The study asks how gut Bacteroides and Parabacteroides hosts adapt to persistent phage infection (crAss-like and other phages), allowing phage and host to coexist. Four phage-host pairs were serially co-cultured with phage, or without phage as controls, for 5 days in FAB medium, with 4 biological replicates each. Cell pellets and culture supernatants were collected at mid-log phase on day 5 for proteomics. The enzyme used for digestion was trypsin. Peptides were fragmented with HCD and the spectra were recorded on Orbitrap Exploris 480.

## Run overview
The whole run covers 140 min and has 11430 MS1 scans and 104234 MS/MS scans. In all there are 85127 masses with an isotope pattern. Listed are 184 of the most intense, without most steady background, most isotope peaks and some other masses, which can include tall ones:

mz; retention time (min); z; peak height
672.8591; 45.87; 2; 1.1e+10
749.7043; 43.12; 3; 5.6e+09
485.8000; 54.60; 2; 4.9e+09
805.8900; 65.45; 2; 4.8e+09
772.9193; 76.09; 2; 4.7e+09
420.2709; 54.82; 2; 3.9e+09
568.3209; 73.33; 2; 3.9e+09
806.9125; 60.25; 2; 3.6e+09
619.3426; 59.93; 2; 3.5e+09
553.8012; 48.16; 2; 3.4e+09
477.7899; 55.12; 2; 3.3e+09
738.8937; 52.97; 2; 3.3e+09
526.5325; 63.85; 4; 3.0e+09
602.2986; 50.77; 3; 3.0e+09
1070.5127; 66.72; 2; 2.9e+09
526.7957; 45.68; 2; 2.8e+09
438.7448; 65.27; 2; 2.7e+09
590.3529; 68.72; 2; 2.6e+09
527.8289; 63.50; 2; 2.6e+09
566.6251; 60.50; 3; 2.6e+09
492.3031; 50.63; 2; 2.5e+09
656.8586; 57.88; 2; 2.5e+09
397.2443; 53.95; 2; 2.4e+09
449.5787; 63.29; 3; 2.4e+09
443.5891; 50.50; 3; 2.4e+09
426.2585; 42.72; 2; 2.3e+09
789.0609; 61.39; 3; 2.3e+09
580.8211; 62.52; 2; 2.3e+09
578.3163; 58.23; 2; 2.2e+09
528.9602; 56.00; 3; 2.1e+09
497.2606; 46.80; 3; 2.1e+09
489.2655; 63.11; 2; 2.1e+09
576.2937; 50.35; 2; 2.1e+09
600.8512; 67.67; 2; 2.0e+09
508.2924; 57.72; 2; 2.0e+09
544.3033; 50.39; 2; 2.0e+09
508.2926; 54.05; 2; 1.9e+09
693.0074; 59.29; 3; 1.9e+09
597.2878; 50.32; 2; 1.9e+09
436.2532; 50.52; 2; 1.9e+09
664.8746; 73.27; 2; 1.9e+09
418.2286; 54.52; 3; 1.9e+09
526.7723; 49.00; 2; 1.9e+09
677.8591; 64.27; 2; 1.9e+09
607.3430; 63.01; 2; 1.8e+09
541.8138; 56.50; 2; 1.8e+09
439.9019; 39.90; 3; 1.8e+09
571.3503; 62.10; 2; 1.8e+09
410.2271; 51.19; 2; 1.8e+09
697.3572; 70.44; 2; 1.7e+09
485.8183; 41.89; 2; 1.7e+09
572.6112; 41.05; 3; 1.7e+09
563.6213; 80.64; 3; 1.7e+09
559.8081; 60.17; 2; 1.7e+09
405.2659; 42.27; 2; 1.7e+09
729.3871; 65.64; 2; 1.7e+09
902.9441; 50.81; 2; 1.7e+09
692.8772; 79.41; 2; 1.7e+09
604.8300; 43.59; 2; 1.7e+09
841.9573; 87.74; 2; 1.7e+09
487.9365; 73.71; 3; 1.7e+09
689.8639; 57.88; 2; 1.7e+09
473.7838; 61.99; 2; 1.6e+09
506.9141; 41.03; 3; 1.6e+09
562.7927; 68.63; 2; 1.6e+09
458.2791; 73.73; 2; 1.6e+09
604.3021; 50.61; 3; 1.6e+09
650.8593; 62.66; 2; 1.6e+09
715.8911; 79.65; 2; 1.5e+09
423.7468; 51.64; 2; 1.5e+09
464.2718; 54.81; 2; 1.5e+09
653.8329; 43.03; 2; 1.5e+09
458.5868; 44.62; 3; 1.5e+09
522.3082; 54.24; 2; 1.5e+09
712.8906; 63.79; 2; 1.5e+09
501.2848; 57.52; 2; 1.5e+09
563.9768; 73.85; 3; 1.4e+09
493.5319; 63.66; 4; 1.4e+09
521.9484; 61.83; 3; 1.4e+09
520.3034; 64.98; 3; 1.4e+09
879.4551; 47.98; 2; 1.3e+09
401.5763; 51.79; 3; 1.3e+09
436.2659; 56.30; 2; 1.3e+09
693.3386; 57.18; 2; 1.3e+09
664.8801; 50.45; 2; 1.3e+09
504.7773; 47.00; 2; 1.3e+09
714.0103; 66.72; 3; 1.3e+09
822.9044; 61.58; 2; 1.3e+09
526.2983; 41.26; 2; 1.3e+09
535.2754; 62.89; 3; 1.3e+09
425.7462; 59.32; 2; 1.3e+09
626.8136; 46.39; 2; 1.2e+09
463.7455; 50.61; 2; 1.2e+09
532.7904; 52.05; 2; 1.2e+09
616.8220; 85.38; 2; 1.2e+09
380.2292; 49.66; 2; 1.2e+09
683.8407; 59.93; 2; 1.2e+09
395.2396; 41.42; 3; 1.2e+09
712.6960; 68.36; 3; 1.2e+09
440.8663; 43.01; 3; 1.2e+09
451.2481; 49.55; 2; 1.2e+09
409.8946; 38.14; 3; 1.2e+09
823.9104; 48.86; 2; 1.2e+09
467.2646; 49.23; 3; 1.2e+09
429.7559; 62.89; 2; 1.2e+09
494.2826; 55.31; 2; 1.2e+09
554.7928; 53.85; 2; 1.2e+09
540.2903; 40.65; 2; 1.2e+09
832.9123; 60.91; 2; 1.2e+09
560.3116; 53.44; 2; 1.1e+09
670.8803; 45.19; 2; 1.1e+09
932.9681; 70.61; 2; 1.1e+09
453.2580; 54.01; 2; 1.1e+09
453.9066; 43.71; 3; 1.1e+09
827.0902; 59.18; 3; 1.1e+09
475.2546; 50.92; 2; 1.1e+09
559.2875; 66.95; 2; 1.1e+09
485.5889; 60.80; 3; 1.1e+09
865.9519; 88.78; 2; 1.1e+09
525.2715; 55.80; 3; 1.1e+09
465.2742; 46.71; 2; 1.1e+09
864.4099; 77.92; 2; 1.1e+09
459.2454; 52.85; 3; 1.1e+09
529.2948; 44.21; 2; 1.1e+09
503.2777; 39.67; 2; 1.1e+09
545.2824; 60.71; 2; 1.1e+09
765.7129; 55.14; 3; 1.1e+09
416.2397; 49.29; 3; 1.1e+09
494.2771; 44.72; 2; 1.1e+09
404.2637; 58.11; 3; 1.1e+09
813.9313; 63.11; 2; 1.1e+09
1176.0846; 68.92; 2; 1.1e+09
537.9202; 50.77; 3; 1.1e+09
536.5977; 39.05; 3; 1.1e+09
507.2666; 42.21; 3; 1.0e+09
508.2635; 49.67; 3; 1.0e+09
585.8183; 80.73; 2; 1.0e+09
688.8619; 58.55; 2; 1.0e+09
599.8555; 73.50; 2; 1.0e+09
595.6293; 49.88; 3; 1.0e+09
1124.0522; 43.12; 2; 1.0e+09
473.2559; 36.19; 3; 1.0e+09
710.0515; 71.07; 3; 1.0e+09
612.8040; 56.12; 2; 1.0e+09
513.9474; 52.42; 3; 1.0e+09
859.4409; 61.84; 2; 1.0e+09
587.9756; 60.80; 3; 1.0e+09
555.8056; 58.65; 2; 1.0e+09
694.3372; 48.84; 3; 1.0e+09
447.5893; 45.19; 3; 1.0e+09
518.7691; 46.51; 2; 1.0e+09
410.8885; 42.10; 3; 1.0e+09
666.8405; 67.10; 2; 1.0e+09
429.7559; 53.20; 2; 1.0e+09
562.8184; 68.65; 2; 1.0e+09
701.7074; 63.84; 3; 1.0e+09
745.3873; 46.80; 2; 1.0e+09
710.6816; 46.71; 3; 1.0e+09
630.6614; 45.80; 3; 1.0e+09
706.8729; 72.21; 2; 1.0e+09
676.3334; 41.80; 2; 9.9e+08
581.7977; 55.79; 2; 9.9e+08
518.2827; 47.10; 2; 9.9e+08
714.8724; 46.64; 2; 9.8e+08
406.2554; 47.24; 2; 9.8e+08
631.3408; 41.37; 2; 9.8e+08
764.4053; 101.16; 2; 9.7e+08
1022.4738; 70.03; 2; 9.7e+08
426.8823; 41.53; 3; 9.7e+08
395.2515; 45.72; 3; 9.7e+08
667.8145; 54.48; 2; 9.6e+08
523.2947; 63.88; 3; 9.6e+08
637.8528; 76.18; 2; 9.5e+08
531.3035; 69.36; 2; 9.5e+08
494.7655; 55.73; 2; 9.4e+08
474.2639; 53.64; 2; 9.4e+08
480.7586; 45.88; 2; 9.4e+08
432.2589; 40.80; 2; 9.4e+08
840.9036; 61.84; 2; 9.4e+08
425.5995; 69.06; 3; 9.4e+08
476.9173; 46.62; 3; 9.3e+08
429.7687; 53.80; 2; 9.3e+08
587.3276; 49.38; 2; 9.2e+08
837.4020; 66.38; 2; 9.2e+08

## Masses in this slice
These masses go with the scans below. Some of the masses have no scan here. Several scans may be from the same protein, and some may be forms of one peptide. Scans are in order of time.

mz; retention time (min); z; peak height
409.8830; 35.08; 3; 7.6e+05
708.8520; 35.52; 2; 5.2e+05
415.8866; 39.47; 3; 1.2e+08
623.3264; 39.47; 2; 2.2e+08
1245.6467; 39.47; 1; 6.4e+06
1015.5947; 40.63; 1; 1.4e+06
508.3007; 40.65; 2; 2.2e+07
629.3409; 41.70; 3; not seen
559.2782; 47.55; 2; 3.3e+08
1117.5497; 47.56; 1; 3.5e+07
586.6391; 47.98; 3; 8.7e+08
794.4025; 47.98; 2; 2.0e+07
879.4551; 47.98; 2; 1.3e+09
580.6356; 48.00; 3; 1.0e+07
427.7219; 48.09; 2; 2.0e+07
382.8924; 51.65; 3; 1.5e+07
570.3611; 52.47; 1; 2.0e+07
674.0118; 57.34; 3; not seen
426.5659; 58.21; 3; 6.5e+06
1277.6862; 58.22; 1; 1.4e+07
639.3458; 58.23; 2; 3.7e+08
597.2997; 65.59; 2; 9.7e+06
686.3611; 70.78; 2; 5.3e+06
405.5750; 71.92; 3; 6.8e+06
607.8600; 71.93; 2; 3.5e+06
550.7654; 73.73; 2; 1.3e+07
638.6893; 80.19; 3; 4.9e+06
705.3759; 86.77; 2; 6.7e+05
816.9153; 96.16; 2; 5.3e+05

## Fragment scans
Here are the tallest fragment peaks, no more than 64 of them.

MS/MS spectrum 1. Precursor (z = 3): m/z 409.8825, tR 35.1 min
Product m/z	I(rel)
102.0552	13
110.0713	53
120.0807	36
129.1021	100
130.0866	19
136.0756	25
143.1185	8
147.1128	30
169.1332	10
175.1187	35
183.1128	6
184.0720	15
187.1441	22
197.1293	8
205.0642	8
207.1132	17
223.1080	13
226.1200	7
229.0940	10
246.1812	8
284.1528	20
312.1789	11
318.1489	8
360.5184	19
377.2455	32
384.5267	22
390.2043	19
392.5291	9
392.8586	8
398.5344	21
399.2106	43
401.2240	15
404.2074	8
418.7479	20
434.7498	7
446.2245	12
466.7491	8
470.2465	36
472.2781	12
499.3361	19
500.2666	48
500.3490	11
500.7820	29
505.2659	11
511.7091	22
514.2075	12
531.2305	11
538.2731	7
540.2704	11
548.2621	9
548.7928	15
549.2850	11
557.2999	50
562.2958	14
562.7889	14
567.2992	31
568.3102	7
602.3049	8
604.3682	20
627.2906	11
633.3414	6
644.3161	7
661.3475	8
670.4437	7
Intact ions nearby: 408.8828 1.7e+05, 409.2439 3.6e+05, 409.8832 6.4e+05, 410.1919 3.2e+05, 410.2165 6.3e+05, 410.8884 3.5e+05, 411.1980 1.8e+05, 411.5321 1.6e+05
Peptide matches:
#1 NNYRLPASHR (0.99)
Peak identities: H immonium 110.0713; Y immonium 136.0756; y1 175.1187; b2 229.0940; y5²⁺ 284.1528; y2 312.1789; y3 399.2106; prec-NH3³⁺ 404.2074; y7²⁺ 418.7479; y4 470.2465; b4-NH3 531.2305; b4 548.2621; y9-NH3²⁺ 548.7928; y5-H2O 549.2850; y9²⁺ 557.2999; y5 567.2992; b5-NH3 644.3161; b5 661.3475

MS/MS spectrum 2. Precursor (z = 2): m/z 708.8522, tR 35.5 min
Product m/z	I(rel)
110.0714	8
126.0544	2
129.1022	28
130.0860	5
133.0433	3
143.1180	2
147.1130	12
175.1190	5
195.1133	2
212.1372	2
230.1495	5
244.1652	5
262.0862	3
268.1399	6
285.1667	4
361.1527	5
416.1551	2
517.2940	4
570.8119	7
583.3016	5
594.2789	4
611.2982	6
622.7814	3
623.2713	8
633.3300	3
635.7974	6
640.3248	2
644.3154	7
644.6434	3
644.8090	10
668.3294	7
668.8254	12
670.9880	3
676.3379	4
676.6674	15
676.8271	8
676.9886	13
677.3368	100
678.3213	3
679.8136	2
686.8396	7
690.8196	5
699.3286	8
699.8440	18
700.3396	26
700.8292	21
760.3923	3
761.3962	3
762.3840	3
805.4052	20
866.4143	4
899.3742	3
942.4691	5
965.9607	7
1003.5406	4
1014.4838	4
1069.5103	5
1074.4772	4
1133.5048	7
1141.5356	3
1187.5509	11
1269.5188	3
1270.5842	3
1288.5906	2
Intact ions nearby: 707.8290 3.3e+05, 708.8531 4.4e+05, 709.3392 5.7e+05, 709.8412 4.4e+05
Peptide matches:
#1 TKLEKEDQFEK with a sodium ion in place of a proton (+21.982 Da) (unlocalised) (0.65)
#2 anything else (0.35)
Peak identities: y1-H2O 129.1022; y1-NH3 130.0860; y1 147.1130; b2-H2O 212.1372; b2 230.1495; y9²⁺ 594.2789; b10²⁺ 635.7974; prec-H2O²⁺ 699.8440; prec-NH3²⁺ 700.3396; b7 866.4143; y8 1074.4772; b9 1141.5356; y9 1187.5509; b10 1270.5842

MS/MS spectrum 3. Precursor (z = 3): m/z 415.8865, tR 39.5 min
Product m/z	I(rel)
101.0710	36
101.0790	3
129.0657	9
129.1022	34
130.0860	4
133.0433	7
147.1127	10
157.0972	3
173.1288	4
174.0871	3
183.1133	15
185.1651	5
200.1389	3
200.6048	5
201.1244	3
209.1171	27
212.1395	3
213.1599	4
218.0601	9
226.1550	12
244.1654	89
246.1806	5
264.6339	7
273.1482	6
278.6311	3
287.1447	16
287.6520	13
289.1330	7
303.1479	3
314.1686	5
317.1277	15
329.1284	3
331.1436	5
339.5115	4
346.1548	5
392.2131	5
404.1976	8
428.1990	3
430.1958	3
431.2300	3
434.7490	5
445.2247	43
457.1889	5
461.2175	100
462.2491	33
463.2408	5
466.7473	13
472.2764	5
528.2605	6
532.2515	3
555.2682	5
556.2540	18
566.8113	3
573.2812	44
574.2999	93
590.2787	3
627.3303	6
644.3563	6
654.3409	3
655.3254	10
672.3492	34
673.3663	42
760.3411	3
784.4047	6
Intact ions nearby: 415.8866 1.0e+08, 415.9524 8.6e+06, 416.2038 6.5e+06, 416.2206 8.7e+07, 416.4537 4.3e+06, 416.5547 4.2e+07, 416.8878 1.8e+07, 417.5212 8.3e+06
Peptide matches:
#1 KC(cam)GVQVIGC(cam)PK (0.99)
Peak identities: Q immonium 101.0710; y1-H2O 129.1022; y1-NH3 130.0860; C(cam) immonium 133.0433; y1 147.1127; int(GV) 157.0972; int(VI-CO) 185.1651; int(VI) 213.1599; int(C(cam)G) 218.0601; y2-H2O 226.1550; y2 244.1654; b5-NH3²⁺ 278.6311; b5²⁺ 287.1447; y5²⁺ 287.6520; b2 289.1330; int(C(cam)GV) 317.1277; b3-NH3 329.1284; int(IGC(cam)) 331.1436; b3 346.1548; y3 404.1976; b4-NH3 428.1990; b4 445.2247; y4 461.2175; b5-H2O 555.2682; b5-NH3 556.2540; b5 573.2812; y5 574.2999; a6 644.3563; b6-H2O 654.3409; b6-NH3 655.3254; b6 672.3492; y6 673.3663; y7-NH3 784.4047

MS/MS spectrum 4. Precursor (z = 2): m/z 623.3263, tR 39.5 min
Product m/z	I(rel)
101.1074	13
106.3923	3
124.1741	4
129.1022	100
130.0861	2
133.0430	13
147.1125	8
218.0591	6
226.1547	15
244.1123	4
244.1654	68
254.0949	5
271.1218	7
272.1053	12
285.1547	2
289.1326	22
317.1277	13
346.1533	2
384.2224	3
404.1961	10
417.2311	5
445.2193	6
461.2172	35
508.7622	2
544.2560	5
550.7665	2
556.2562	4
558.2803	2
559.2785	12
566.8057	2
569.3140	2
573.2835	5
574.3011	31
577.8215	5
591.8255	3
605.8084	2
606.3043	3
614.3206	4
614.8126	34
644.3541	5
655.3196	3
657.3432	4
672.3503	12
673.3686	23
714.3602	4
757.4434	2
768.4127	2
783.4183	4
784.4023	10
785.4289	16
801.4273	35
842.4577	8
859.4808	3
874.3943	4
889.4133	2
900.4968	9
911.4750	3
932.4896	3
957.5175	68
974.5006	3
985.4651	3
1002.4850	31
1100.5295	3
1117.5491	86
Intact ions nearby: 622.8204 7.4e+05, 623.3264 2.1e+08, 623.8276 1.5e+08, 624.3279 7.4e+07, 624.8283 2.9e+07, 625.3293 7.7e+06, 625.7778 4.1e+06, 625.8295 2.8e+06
Same neutral mass as scan 3, in a different charge state and at about the same time. Recurring here: scan 3's b5, b6, y1, y2, y3, y4, y5 and y6.
Peptide matches:
#1 KC(cam)GVQVIGC(cam)PK (0.99)
Peak identities: a1 101.1074; y1-H2O 129.1022; y1-NH3 130.0861; C(cam) immonium 133.0430; y1 147.1125; int(C(cam)G) 218.0591; y2-H2O 226.1547; y2 244.1654; b2-H2O 271.1218; b2-NH3 272.1053; int(GVQ) 285.1547; b2 289.1326; int(C(cam)GV) 317.1277; b3 346.1533; int(GVQV) 384.2224; y3 404.1961; b4 445.2193; y4 461.2172; y10-NH3²⁺ 550.7665; b5-NH3 556.2562; y10²⁺ 559.2785; b5 573.2835; y5 574.3011; prec-H2O²⁺ 614.3206; prec-NH3²⁺ 614.8126; a6 644.3541; b6-NH3 655.3196; b6 672.3503; y6 673.3686; a7 757.4434; b7-NH3 768.4127; y7-NH3 784.4023; b7 785.4289; y7 801.4273; b8 842.4577; y8 900.4968; y9 957.5175; b9-NH3 985.4651; b9 1002.4850; y10-NH3 1100.5295; y10 1117.5491

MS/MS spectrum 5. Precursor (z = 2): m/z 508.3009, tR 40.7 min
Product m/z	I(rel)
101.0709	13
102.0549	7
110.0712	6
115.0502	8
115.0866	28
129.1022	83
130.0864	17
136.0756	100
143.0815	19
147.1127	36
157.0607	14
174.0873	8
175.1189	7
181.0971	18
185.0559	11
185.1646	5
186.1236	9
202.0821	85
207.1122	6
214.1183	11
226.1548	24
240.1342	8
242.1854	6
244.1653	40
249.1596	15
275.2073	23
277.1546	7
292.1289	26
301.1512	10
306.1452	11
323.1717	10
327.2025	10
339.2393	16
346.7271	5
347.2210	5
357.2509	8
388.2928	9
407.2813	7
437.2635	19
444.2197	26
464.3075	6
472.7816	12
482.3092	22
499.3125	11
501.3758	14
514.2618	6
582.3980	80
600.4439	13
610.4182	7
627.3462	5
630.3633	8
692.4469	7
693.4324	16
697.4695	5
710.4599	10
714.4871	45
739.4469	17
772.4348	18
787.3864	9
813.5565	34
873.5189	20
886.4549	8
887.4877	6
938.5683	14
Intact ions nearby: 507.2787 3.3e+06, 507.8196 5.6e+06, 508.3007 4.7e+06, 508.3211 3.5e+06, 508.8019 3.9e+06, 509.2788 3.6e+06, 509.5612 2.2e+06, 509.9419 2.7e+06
Peptide matches:
#1 AAYQPKLPK (0.99)
Peak identities: Q immonium 101.0709; a2 115.0866; y1-H2O 129.1022; y1-NH3 130.0864; Y immonium 136.0756; b2 143.0815; y1 147.1127; y2-H2O 226.1548; y2 244.1653; b3 306.1452; y3-H2O 339.2393; y6-NH3²⁺ 347.2210; y3 357.2509; y7²⁺ 437.2635; y8²⁺ 472.7816; y5 582.3980; y6-NH3 693.4324; y6 710.4599; b7 772.4348; y7 873.5189
Apparently also in the isolation window: SNVNVLIKK, 2+, precursor 507.82. Ions: b2 202.0821; y2 275.2073; b3 301.1512; y3 388.2928; y4 501.3758; b5 514.2618; y5 600.4439; b6 627.3462; y6 714.4871; y7 813.5565

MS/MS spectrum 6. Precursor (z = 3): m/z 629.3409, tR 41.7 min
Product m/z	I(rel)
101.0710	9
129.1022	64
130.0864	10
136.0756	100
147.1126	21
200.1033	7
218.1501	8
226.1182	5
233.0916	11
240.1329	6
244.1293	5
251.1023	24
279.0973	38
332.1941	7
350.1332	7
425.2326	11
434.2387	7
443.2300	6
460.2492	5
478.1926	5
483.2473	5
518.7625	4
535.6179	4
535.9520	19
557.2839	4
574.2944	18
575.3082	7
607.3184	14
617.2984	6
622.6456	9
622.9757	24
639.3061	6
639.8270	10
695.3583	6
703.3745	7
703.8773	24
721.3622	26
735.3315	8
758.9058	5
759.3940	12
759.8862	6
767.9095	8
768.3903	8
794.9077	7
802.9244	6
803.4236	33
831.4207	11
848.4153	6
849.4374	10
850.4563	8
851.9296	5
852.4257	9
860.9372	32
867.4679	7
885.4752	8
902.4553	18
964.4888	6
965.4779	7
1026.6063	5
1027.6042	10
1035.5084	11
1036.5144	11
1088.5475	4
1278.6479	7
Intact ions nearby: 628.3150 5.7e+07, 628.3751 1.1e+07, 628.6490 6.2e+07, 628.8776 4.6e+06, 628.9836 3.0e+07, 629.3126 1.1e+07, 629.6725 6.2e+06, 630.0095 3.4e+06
Peptide matches:
#1 KAVAGAATQSVADQEAIQK (0.85)
#2 anything else (0.15)
Peak identities: Q immonium 101.0710; y1-H2O 129.1022; y1-NH3 130.0864; y1 147.1126; b10-H2O²⁺ 434.2387; y14-H2O²⁺ 721.3622; y7 831.4207; b10-H2O 867.4679; b10 885.4752; y8 902.4553; y10 1088.5475

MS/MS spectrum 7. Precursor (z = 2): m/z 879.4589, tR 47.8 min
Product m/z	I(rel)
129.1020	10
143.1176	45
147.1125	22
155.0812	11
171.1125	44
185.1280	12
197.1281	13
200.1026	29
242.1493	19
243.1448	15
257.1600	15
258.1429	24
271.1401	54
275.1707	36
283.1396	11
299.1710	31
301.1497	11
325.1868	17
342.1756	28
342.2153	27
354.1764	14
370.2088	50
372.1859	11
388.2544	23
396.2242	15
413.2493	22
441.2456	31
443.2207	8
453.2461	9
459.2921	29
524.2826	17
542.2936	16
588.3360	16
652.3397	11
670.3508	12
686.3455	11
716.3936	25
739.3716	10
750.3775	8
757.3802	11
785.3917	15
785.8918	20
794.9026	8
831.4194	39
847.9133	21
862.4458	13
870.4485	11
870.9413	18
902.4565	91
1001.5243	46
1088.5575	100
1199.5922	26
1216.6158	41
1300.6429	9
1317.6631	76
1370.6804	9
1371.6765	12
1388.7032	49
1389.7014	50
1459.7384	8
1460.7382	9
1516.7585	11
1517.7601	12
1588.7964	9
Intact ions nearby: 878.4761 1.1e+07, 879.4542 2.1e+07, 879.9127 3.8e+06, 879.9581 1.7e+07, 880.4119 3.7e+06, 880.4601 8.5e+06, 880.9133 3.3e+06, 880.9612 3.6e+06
Relative to scan 6, the neutral mass is about 128.10 Da lighter. Recurring here: that scan's y1, y7, y8 and y10. Moved by the same mass: scan 6's b10 to 757.3802 (b9 here).
Peptide matches:
#1 AVAGAATQSVADQEAIQK (0.99)
Peak identities: y1-H2O 129.1020; a2 143.1176; y1 147.1125; b2 171.1125; int(AI) 185.1280; int(AGA) 200.1026; b3 242.1493; y2-H2O 257.1600; y2-NH3 258.1429; int(AGAA) 271.1401; y2 275.1707; int(ATQ-H2O) 283.1396; b4 299.1710; int(ATQ) 301.1497; a5 342.2153; b5 370.2088; int(AATQ) 372.1859; y3 388.2544; a6 413.2493; b6 441.2456; y4 459.2921; b7-H2O 524.2826; b7 542.2936; y5 588.3360; b8-H2O 652.3397; b8 670.3508; y13-NH3²⁺ 686.3455; y6 716.3936; b9-H2O 739.3716; b9 757.3802; y16-H2O²⁺ 785.3917; y16-NH3²⁺ 785.8918; y7 831.4194; prec-H2O²⁺ 870.4485; prec-NH3²⁺ 870.9413; y8 902.4565; y9 1001.5243; y10 1088.5575; y11-NH3 1199.5922; y11 1216.6158; y12-NH3 1300.6429; y12 1317.6631; y13-NH3 1371.6765; y13 1388.7032; y13 M+1 1389.7014; y14 1459.7384; y14 M+1 1460.7382; y15 1516.7585; y15 M+1 1517.7601

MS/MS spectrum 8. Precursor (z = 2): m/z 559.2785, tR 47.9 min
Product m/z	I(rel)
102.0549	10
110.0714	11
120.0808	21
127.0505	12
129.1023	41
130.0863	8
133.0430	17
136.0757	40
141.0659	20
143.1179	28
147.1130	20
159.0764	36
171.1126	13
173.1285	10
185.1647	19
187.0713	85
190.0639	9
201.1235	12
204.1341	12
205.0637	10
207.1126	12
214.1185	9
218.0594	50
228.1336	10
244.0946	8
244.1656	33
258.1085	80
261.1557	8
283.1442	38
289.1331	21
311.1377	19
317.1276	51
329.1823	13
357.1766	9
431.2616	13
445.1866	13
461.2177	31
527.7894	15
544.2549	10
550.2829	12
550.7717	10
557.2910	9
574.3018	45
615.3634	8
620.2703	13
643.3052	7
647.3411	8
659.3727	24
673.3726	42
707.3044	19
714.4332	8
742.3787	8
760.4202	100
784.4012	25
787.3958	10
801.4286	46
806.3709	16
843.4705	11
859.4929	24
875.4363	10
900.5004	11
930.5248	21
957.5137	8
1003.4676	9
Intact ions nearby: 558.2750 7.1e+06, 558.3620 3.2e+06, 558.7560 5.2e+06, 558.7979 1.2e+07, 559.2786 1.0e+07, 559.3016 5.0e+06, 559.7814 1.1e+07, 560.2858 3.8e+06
Relative to scan 3, this peptide measures about 128.10 Da lighter. The peaks in common include scan 3's y1, y2, y4, y5 and y6. Moved by the same mass: that scan's b3 to 218.0594 (b2 here), b4 to 317.1276 (b3 here), b5 to 445.1866 (b4 here), b6 to 544.2549 (b5 here).
Peptide matches:
#1 C(cam)GVQVIGC(cam)PK (0.99)
Peak identities: y1-H2O 129.1023; y1-NH3 130.0863; a1 133.0430; y1 147.1130; a2 190.0639; b2 218.0594; y2 244.1656; a3 289.1331; b3 317.1276; b4 445.1866; y4 461.2177; b5 544.2549; y5 574.3018; y6 673.3726; y7-NH3 784.4012; y7 801.4286; y8 900.5004; y9 957.5137
Apparently also in the isolation window: GEAVTVENIGK, 2+, precursor 558.80. Ions: b2 187.0713; y2 204.1341; b3 258.1085; b4 357.1766; y4 431.2616; b6 557.2910; y6 659.3727; y7 760.4202; y8 859.4929; y9 930.5248

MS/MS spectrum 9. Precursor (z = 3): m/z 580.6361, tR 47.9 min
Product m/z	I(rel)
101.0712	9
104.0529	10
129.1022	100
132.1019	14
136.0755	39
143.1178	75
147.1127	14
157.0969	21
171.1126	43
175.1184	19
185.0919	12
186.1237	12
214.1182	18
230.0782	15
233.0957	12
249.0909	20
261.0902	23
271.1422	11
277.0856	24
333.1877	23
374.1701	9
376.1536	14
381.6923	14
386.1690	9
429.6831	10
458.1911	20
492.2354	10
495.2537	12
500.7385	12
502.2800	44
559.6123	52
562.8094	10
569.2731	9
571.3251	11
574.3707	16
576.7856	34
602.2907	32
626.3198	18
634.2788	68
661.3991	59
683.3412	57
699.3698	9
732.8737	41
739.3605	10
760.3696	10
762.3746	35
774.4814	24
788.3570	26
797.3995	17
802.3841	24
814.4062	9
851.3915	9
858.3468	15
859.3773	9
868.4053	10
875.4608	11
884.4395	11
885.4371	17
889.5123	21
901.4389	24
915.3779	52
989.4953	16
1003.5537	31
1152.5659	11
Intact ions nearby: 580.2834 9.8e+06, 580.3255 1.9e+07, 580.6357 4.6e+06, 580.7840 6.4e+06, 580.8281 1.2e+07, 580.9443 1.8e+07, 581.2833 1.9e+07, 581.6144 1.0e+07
Peptide matches:
#1 AVAGAATQSVAD(-h2o)QEAIQK (0.20)
#2 AVAGAAT(-h2o)QSVADQEAIQK (0.10)
#3 AVAGAATQS(-h2o)VADQEAIQK (0.05)
#4 anything else (0.65)
The doubt is over which residue is modified.
Peak identities for the leading candidate: Q immonium 101.0712; y1-H2O 129.1022; a2 143.1178; y1 147.1127; b2 171.1126; y6-NH3 699.3698; b9-H2O 739.3605; y8 884.4395; b13 1152.5659

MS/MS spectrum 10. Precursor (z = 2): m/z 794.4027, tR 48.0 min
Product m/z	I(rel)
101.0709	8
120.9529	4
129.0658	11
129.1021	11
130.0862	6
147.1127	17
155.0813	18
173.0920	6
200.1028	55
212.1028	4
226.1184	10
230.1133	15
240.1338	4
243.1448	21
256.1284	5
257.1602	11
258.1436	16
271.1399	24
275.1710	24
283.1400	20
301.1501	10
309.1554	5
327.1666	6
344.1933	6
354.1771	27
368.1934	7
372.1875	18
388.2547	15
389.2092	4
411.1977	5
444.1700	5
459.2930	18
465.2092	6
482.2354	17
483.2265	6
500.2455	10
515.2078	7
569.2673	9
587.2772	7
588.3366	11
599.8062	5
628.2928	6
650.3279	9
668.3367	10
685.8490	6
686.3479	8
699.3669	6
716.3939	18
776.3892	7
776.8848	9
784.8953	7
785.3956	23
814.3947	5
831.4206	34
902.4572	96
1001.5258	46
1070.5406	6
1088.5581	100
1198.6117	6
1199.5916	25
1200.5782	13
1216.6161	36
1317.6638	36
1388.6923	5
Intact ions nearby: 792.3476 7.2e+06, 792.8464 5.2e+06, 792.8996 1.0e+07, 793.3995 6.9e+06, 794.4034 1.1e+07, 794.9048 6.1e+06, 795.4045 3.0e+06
Against scan 7, the neutral mass is about 170.11 Da lighter. The two peak together, so the shorter may have broken off the longer in the ion source. The peaks in common include that scan's y6, y7, y8, y9, y10, y11, y12 and y13. Moved by the same mass: that scan's b5 to 200.1028 (b3 here), b6 to 271.1399 (b4 here), b7 to 372.1875 (b5 here), b8 to 500.2455 (b6 here), b9 to 587.2772 (b7 here).
Peptide matches:
#1 AGAATQSVADQEAIQK (0.99)
Peak identities: a2 101.0709; b2 129.0658; y1-H2O 129.1021; y1-NH3 130.0862; y1 147.1127; int(AT-H2O) 155.0813; int(AT) 173.0920; b3 200.1028; int(TQ-H2O) 212.1028; int(TQ) 230.1133; a4 243.1448; y2-H2O 257.1602; y2-NH3 258.1436; b4 271.1399; y2 275.1710; int(ATQ-H2O) 283.1400; int(ATQ) 301.1501; a5 344.1933; b5-H2O 354.1771; b5 372.1875; y3 388.2547; int(ADQE) 444.1700; y4 459.2930; b6-H2O 482.2354; b6 500.2455; b7-H2O 569.2673; b7 587.2772; y5 588.3366; y11-H2O²⁺ 599.8062; y12-H2O²⁺ 650.3279; b8-H2O 668.3367; y13-H2O²⁺ 685.8490; b8 686.3479; y6-NH3 699.3669; y6 716.3939; prec-H2O²⁺ 785.3956; y7-NH3 814.3947; y7 831.4206; y8 902.4572; y9 1001.5258; y10-H2O 1070.5406; y10 1088.5581; y11-H2O 1198.6117; y11-NH3 1199.5916; y11 1216.6161; y12 1317.6638; y13 1388.6923

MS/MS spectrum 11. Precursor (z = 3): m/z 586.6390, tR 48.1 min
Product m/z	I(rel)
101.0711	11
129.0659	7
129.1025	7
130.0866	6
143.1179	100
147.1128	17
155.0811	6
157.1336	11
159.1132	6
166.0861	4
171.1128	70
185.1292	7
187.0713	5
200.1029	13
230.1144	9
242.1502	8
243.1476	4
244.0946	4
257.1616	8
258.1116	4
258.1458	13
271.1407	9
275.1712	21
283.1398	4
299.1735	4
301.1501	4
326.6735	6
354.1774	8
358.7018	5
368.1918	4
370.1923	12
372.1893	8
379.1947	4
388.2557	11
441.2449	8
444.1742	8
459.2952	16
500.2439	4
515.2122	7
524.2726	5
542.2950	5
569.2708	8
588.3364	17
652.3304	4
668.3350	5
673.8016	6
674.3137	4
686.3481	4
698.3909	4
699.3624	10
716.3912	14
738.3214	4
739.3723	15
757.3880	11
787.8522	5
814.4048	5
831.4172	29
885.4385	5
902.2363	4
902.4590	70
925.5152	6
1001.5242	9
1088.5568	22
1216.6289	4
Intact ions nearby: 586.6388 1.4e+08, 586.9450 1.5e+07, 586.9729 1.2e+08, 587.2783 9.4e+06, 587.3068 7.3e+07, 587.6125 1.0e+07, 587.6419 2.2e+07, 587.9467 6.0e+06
The same neutral mass as scan 7, at another charge and at about the same time. Shared peaks include that scan's y4, y5, y6, y7, y8, y9, y10 and y11.
Peptide matches:
#1 AVAGAATQSVADQEAIQK (0.99)
Peak identities: Q immonium 101.0711; int(AG) 129.0659; y1-H2O 129.1025; y1-NH3 130.0866; a2 143.1179; y1 147.1128; int(AI-CO) 157.1336; b2 171.1128; int(AI) 185.1292; int(AD) 187.0713; int(AGA) 200.1029; int(TQ) 230.1144; b3 242.1502; int(DQ) 244.0946; y2-H2O 257.1616; y2-NH3 258.1458; int(AGAA) 271.1407; y2 275.1712; int(ATQ-H2O) 283.1398; b4 299.1735; int(ATQ) 301.1501; y6²⁺ 358.7018; int(AATQ) 372.1893; y3 388.2557; b6 441.2449; int(ADQE) 444.1742; y4 459.2952; b7 542.2950; y5 588.3364; y13-NH3²⁺ 686.3481; y6-H2O 698.3909; y6-NH3 699.3624; y6 716.3912; b9-H2O 739.3723; b9 757.3880; y7-NH3 814.4048; y7 831.4172; y8-NH3 885.4385; y8 902.4590; y9 1001.5242; y10 1088.5568; y11 1216.6289

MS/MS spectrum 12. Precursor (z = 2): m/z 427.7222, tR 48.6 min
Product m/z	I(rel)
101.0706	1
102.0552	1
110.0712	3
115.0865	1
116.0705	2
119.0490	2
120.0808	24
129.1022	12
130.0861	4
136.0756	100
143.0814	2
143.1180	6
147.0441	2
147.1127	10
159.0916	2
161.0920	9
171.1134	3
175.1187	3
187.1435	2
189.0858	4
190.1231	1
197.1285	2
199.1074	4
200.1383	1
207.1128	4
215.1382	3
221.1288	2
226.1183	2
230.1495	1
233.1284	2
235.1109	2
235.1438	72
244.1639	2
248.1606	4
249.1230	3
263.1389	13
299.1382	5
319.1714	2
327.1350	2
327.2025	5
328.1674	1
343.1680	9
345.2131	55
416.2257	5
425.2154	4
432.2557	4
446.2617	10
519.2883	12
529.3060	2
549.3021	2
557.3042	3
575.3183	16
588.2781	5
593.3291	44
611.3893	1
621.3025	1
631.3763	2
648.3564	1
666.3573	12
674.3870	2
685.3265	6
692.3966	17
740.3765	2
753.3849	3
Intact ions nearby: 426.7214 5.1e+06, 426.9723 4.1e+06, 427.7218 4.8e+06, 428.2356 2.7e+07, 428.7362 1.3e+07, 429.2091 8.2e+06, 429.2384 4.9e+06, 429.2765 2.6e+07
Peptide matches:
#1 TSFSLSGR (0.90)
Peak identities: F immonium 120.0808; a2 161.0920; y1 175.1187; b2 189.0858; y3 319.1714; y4 432.2557; y5 519.2883; y6 666.3573; y7 753.3849
Apparently also in the isolation window: YVFTPTK, 2+, precursor 428.23. Ions: y1 147.1127; y2 248.1606; b2 263.1389; y3 345.2131; y4 446.2617; y5 593.3291; y6 692.3966

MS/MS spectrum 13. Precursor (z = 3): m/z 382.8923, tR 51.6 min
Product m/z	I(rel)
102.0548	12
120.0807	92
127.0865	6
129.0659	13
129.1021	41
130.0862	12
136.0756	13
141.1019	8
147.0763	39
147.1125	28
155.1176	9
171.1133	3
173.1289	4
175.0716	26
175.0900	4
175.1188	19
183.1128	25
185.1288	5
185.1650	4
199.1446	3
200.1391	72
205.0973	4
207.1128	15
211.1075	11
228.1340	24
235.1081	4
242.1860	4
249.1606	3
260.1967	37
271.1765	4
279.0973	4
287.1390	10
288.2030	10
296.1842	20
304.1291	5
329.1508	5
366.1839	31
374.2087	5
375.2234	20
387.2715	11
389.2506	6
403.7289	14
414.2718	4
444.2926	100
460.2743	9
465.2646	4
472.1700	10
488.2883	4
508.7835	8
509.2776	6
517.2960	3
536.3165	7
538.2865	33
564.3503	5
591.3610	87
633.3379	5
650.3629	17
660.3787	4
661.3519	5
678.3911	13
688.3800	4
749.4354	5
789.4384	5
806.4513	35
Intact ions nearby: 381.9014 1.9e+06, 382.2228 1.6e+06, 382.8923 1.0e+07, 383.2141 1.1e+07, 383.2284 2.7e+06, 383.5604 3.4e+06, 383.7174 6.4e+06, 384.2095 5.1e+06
Peptide matches:
#1 LNIGVNFNKK (0.99)
Peak identities: F immonium 120.0807; y1-H2O 129.1021; y1-NH3 130.0862; y1 147.1125; a2 200.1391; b2-NH3 211.1075; b2 228.1340; y6²⁺ 375.2234; y3 389.2506; y7²⁺ 403.7289; y8²⁺ 460.2743; y9-NH3²⁺ 508.7835; y9²⁺ 517.2960; y4 536.3165; y5-NH3 633.3379; y5 650.3629; y6 749.4354; y7 806.4513
Apparently also in the isolation window: SSFGVLR, 2+, precursor 383.22. Ions: b2 175.0716; y1 175.1188; y2 288.2030; y3 387.2715; y4 444.2926; y5 591.3610; y6 678.3911

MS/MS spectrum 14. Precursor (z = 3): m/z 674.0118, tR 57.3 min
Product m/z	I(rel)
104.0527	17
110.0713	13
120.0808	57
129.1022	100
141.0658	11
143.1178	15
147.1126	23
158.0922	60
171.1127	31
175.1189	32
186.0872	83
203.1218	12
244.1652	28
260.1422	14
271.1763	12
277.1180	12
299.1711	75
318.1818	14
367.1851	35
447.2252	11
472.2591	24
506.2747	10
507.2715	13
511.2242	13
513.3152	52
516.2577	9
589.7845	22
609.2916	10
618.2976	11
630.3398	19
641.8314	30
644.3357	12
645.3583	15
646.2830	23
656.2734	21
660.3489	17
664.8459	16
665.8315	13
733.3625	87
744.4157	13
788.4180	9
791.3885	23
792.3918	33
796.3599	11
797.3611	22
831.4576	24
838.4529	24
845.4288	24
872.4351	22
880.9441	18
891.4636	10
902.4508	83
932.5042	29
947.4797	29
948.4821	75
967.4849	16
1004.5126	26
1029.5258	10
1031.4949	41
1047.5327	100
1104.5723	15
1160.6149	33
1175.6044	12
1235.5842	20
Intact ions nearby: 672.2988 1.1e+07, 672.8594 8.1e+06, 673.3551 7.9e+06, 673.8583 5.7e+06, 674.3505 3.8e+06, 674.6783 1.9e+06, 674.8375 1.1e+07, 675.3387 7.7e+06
Peptide matches:
#1 MKQEEEKLTGLPENAFR (0.90)
Peak identities: M immonium 104.0527; F immonium 120.0808; y1-NH3 158.0922; y1 175.1189; b2 260.1422; y6²⁺ 367.1851; y4 507.2715; y5-H2O 618.2976; b11²⁺ 644.3357; b5 646.2830; y6 733.3625; y15-NH3²⁺ 872.4351; y15²⁺ 880.9441; y9 1004.5126
Apparently also in the isolation window: IGFEGGQM(ox)PIQR, 2+, precursor 674.84. Ions: b2 171.1127; b3 318.1818; b4 447.2252; y4 513.3152; y5 660.3489; y7 845.4288; y8 902.4508; y9 1031.4949; y11 1235.5842

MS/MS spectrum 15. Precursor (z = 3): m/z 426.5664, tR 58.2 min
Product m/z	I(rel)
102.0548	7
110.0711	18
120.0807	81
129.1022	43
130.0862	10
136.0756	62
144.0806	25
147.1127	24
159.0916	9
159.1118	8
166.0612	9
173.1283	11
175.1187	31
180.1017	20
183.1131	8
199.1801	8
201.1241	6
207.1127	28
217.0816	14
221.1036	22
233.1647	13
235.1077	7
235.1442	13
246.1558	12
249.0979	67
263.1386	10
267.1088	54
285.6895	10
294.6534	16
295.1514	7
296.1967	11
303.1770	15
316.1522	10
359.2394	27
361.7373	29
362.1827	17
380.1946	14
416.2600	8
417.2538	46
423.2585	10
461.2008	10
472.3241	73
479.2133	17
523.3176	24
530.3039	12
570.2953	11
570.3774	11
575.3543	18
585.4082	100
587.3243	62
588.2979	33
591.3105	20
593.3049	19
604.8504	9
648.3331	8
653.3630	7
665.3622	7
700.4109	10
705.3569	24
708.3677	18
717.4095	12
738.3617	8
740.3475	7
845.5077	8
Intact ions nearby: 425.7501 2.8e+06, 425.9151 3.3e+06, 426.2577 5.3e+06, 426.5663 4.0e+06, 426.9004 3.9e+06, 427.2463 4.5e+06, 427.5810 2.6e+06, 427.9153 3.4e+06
Peptide matches:
#1 VYSEVIGNIQR (0.99)
Peak identities: E immonium 102.0548; Y immonium 136.0756; y1 175.1187; a2 235.1442; b2 263.1386; y2 303.1770; y3 416.2600; b4-H2O 461.2008; b4 479.2133; y4 530.3039; y5-NH3 570.2953; y5 587.3243; y6 700.4109

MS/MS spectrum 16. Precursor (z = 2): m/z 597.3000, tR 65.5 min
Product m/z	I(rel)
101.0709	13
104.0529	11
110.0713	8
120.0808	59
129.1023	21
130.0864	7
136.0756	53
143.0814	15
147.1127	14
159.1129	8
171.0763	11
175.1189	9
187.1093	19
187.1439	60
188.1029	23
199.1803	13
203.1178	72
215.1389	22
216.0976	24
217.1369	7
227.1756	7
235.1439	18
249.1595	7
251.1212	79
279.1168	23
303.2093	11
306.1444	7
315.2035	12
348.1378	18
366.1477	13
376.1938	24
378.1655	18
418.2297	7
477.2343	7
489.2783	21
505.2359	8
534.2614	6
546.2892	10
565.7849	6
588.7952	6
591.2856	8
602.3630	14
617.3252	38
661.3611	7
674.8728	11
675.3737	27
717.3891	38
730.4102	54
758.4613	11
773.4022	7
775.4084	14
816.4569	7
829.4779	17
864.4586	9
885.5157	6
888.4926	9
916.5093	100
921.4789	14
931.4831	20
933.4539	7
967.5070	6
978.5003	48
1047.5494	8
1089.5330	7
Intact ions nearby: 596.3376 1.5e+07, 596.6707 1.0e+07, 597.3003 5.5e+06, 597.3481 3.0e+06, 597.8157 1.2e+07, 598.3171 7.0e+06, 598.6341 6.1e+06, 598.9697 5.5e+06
Peptide matches:
#1 NTGGFDIIGSGR (0.99)
Peak identities: F immonium 120.0808; y1 175.1189; a2 188.1029; b2 216.0976; y4 376.1938; y5 489.2783; y6 602.3630; y7 717.3891; y8 864.4586; y9 921.4789; y10 978.5003
Apparently also in the isolation window: FMSVLAQDGVK, 2+, precursor 597.81. Ions: y1 147.1127; b2 279.1168; b3 366.1477; y4 418.2297; y5 546.2892; y6 617.3252; y7 730.4102; y8 829.4779; y9 916.5093; y10 1047.5494

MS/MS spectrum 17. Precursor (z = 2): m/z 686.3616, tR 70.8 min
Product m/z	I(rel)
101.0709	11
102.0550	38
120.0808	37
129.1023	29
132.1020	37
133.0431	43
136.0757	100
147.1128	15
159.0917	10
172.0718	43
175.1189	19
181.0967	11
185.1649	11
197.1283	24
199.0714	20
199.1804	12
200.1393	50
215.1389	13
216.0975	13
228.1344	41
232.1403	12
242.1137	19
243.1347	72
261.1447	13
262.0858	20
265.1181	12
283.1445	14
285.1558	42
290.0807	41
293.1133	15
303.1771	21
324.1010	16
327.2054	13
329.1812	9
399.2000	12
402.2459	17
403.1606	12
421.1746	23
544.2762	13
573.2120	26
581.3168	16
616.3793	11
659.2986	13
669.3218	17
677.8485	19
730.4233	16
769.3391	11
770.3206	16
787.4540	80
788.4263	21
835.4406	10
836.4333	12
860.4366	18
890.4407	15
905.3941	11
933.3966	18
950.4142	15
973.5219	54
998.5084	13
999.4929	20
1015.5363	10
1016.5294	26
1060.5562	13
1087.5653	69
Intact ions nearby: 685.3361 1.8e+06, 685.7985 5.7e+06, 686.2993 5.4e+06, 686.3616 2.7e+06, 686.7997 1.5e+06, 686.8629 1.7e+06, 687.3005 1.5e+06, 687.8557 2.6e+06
Peptide matches:
#1 NGLNWGNTIVAGR (0.99)
Peak identities: W immonium 159.0917; b2 172.0718; y1 175.1189; y2 232.1403; b3 285.1558; y3 303.1771; b4 399.2000; y4 402.2459; y6 616.3793; prec-NH3²⁺ 677.8485; y7 730.4233; y9 973.5219; y10 1087.5653
Apparently also in the isolation window: NLTNTDQYC(cam)EL, 2+, precursor 685.80. Ions: y1 132.1020; b2 228.1344; y2 261.1447; b3 329.1812; y3 421.1746; b5 544.2762; b6 659.2986

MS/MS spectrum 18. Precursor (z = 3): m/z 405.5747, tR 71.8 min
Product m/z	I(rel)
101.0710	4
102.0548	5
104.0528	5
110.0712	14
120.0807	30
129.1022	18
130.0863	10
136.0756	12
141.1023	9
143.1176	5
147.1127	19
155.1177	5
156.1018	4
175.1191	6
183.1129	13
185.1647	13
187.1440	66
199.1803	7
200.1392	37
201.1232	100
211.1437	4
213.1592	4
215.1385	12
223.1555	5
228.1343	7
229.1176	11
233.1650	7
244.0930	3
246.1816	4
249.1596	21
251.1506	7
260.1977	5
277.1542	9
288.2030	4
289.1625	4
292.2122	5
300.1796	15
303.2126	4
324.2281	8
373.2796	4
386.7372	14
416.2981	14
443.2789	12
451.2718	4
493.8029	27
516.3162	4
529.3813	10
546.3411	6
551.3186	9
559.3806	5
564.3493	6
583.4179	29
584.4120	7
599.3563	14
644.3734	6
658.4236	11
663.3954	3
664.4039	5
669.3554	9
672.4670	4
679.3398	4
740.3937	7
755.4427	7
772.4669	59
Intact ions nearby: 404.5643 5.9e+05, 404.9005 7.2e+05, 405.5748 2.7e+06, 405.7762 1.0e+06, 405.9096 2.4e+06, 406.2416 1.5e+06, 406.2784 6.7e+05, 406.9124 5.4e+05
Peptide matches:
#1 DLTINEILRK (0.99)
Peak identities: E immonium 102.0548; y1-H2O 129.1022; y1-NH3 130.0863; y1 147.1127; int(LT-CO) 187.1440; y3-NH3²⁺ 200.1392; a2 201.1232; int(LT) 215.1385; int(IN) 228.1343; b2 229.1176; int(NE) 244.0930; y2 303.2126; y6²⁺ 386.7372; y3 416.2981; y7²⁺ 443.2789; y8²⁺ 493.8029; y4 529.3813; y5 658.4236; y6-NH3 755.4427; y6 772.4669

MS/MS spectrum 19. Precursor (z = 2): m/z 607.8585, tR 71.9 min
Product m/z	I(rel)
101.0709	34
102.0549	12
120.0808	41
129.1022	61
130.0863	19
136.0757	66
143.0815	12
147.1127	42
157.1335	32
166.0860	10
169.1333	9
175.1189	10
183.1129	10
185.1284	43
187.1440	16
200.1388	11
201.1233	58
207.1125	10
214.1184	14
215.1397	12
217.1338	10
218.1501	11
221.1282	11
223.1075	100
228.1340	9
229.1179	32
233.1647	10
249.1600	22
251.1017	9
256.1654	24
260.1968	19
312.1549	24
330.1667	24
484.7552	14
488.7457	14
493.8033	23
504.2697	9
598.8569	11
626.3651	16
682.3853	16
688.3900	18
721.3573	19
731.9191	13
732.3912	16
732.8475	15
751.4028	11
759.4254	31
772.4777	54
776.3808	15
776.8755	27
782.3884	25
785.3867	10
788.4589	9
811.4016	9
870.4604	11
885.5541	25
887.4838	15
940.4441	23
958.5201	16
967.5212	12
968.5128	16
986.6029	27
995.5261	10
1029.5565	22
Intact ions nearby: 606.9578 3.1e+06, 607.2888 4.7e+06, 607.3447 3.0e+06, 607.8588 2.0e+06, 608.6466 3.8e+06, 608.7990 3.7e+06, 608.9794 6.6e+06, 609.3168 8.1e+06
The same neutral mass as scan 18, in a different charge state and at about the same time. The peaks in common include scan 18's b2, y1, y6 and y8²⁺.
Peptide matches:
#1 DLTINEILRK (0.90)
Peak identities: E immonium 102.0549; y1-H2O 129.1022; y1-NH3 130.0863; y1 147.1127; a2 201.1233; b2 229.1179; b3-H2O 312.1549; b3 330.1667; y8²⁺ 493.8033; prec-H2O²⁺ 598.8569; y6 772.4777; b7-NH3 782.3884; y7 885.5541; y8 986.6029
Apparently also in the isolation window: LAAAQAAIEDLK, 2+, precursor 607.34. Ions: b2 185.1284; b3 256.1654; y2 260.1968; y4 504.2697; y6 688.3900; y7 759.4254; y8 887.4838; y9 958.5201; y10 1029.5565

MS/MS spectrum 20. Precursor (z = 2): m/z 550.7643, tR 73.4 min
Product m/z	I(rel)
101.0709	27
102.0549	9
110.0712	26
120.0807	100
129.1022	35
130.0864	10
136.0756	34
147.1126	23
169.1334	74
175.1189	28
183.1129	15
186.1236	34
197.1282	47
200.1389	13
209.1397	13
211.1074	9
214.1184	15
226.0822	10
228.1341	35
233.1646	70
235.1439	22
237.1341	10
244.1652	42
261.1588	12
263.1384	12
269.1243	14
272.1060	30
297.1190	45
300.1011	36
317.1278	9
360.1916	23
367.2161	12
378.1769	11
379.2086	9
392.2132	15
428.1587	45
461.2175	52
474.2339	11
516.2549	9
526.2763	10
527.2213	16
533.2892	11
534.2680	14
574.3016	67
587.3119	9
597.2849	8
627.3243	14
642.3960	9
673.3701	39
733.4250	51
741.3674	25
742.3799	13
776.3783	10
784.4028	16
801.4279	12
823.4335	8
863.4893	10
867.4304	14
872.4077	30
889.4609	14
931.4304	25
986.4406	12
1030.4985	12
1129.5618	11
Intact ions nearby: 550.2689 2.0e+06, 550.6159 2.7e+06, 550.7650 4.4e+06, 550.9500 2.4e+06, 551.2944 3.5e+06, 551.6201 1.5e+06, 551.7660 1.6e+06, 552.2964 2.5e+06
Against scan 8, this peptide measures about 17.03 Da lighter. Recurring here: scan 8's y1, y2, y4, y5, y6 and y7. Shifted by that mass: that scan's b3 to 300.1011, b4 to 428.1587.
Peptide matches:
#1 C(pyrocam)GVQVIGC(cam)PK (0.70)
#2 anything else (0.30)
Peak identities: Q immonium 101.0709; y1-H2O 129.1022; y1-NH3 130.0864; y1 147.1126; y2 244.1652; a3 272.1060; b3 300.1011; b4 428.1587; y4 461.2175; y5 574.3016; y6 673.3701; y7-NH3 784.4028; y7 801.4279

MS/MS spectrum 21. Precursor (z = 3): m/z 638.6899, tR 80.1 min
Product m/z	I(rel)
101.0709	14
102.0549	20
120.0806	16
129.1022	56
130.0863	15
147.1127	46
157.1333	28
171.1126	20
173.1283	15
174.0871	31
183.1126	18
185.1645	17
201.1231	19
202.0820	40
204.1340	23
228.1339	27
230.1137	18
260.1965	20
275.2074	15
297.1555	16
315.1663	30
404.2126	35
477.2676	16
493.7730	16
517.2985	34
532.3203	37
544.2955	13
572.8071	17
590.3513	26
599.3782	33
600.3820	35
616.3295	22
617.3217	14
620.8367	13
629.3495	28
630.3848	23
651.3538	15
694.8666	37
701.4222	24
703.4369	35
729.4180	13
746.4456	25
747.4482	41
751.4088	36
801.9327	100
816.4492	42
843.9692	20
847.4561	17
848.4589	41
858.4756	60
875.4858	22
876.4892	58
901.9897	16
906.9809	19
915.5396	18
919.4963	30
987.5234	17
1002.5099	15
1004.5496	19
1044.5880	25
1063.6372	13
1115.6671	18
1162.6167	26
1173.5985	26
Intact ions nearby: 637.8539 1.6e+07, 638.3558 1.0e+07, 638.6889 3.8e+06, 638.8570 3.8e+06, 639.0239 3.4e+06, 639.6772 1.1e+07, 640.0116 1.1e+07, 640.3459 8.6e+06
Peptide matches:
#1 LNTNNELAEVIILSDKK (0.90)
Peak identities: E immonium 102.0549; y1-H2O 129.1022; y1-NH3 130.0863; y1 147.1127; b2 228.1339; y2 275.2074; y4 477.2676; y5 590.3513; y6 703.4369; y15²⁺ 843.9692; y10 1115.6671
Apparently also in the isolation window: NSLTLSKEEVDALIAEGK, 3+, precursor 639.67. Ions: b2 202.0820; y2 204.1340; b3 315.1663; y4 404.2126; y5 517.2985; b6 616.3295; y6 630.3848; y7 701.4222; y8 816.4492; b9 1002.5099; y11 1173.5985

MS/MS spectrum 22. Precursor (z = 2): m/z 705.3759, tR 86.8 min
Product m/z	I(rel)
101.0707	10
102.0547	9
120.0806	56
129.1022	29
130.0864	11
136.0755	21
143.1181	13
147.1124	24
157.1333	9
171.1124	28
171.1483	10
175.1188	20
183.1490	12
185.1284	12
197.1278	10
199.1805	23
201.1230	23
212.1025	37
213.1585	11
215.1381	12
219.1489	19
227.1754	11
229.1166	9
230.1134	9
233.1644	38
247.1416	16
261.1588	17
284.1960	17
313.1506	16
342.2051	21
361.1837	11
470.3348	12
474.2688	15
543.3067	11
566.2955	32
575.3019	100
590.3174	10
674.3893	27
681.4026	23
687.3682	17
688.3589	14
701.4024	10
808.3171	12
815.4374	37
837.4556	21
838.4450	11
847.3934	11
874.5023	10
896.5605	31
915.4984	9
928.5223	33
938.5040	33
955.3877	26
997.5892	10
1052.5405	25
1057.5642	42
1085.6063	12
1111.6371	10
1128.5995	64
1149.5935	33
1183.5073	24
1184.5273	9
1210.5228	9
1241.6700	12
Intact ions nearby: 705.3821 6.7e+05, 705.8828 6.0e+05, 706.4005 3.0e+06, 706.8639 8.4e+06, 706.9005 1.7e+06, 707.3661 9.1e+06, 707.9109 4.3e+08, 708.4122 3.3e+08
Peptide matches:
#1 LFPNTYGM(ox)PLIK (0.99)
Peak identities: F immonium 120.0806; y1-H2O 129.1022; y1-NH3 130.0864; Y immonium 136.0755; y1 147.1124; a2 233.1644; b2 261.1588; int(PNT) 313.1506; y4 470.3348; y10-H2O²⁺ 566.2955; y10²⁺ 575.3019; y6 674.3893; y7 837.4556; y8-CH4SO 874.5023; y8 938.5040; y9 1052.5405; y10 1149.5935

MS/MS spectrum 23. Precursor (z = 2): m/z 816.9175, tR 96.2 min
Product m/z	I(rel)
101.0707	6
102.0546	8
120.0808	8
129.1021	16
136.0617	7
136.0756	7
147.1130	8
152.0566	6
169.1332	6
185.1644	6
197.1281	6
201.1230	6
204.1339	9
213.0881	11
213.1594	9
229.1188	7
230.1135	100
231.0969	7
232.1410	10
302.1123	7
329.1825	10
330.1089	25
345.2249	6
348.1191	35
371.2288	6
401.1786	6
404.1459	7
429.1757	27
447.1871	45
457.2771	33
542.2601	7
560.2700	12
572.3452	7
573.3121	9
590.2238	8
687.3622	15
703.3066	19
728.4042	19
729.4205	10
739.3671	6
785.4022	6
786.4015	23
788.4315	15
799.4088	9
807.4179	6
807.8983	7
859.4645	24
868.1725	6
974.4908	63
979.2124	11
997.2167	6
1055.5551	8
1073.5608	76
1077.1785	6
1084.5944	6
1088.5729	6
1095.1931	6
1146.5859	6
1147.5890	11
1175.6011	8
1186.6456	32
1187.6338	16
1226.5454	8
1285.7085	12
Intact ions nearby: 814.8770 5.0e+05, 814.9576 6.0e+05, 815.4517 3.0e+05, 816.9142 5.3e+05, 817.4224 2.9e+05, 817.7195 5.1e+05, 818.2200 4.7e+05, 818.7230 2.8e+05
Peptide matches: no peptide assigned

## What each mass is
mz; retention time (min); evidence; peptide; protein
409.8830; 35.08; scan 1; NNYRLPASHR; TonB-dependent receptor (A0AB37MFK0)
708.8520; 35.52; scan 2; TKLEKEDQFEK plus a sodium ion in place of a proton (+21.982 Da), site not determined (uncertain); pfp, if the peptide is right
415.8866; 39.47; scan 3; KC(cam)GVQVIGC(cam)PK; pfp
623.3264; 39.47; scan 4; KC(cam)GVQVIGC(cam)PK; pfp
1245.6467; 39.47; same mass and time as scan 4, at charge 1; KC(cam)GVQVIGC(cam)PK; pfp
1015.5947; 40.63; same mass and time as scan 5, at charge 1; AAYQPKLPK; pfp
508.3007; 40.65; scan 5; AAYQPKLPK; pfp
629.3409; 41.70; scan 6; KAVAGAATQSVADQEAIQK; pfp
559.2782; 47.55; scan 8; C(cam)GVQVIGC(cam)PK; pfp
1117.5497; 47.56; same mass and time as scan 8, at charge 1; C(cam)GVQVIGC(cam)PK; pfp
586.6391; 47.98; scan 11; AVAGAATQSVADQEAIQK; pfp
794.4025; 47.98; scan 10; AGAATQSVADQEAIQK; pfp
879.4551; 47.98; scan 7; AVAGAATQSVADQEAIQK; pfp
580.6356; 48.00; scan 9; AVAGAATQSVAD(-h2o)QEAIQK (only a guess); pfp, if the peptide is right
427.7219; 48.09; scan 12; TSFSLSGR; TonB-dependent receptor (A0AB37MFK0)
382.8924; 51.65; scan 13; LNIGVNFNKK; TonB-dependent receptor (A0AB37MFK0)
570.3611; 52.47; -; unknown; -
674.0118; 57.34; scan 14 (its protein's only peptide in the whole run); MKQEEEKLTGLPENAFR; OPT oligopeptide transporter protein (A0A6N2UHT5) (rests on one peptide)
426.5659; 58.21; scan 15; VYSEVIGNIQR; pfp
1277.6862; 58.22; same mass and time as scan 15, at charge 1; VYSEVIGNIQR; pfp
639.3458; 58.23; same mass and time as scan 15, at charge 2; VYSEVIGNIQR; pfp
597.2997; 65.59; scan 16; NTGGFDIIGSGR; pfp
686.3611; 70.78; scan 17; NGLNWGNTIVAGR; TonB-dependent receptor (A0AB37MFK0)
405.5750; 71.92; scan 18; DLTINEILRK; TonB-dependent receptor (A0AB37MFK0)
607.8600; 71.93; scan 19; DLTINEILRK; TonB-dependent receptor (A0AB37MFK0)
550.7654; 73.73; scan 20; C(pyrocam)GVQVIGC(cam)PK (uncertain); pfp, if the peptide is right
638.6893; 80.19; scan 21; LNTNNELAEVIILSDKK; TonB-dependent receptor (A0AB37MFK0)
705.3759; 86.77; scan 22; LFPNTYGM(ox)PLIK; pfp
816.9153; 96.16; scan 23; unknown; -

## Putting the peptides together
- Scans 1, 12, 13, 17, 18, 19 and 21: 6 peptides of TonB-dependent receptor (DWZ32_03225, A0AB37MFK0, Bacteroides intestinalis). These scans cover residues 89-98, 204-220, 366-373, 441-453 and 818-837 of its 909 residues.
- Scans 3, 4, 5, 6, 7, 8, 10, 11, 15, 16 and 22: 9 peptides of Pyrophosphate--fructose 6-phosphate 1-phosphotransferase (pfp, A0A414LLC1, Bacteroides intestinalis). These scans cover residues 11-19, 26-56, 131-142, 189-199 and 222-232 of its 548 residues. Scans 2, 9 and 20 may belong here too.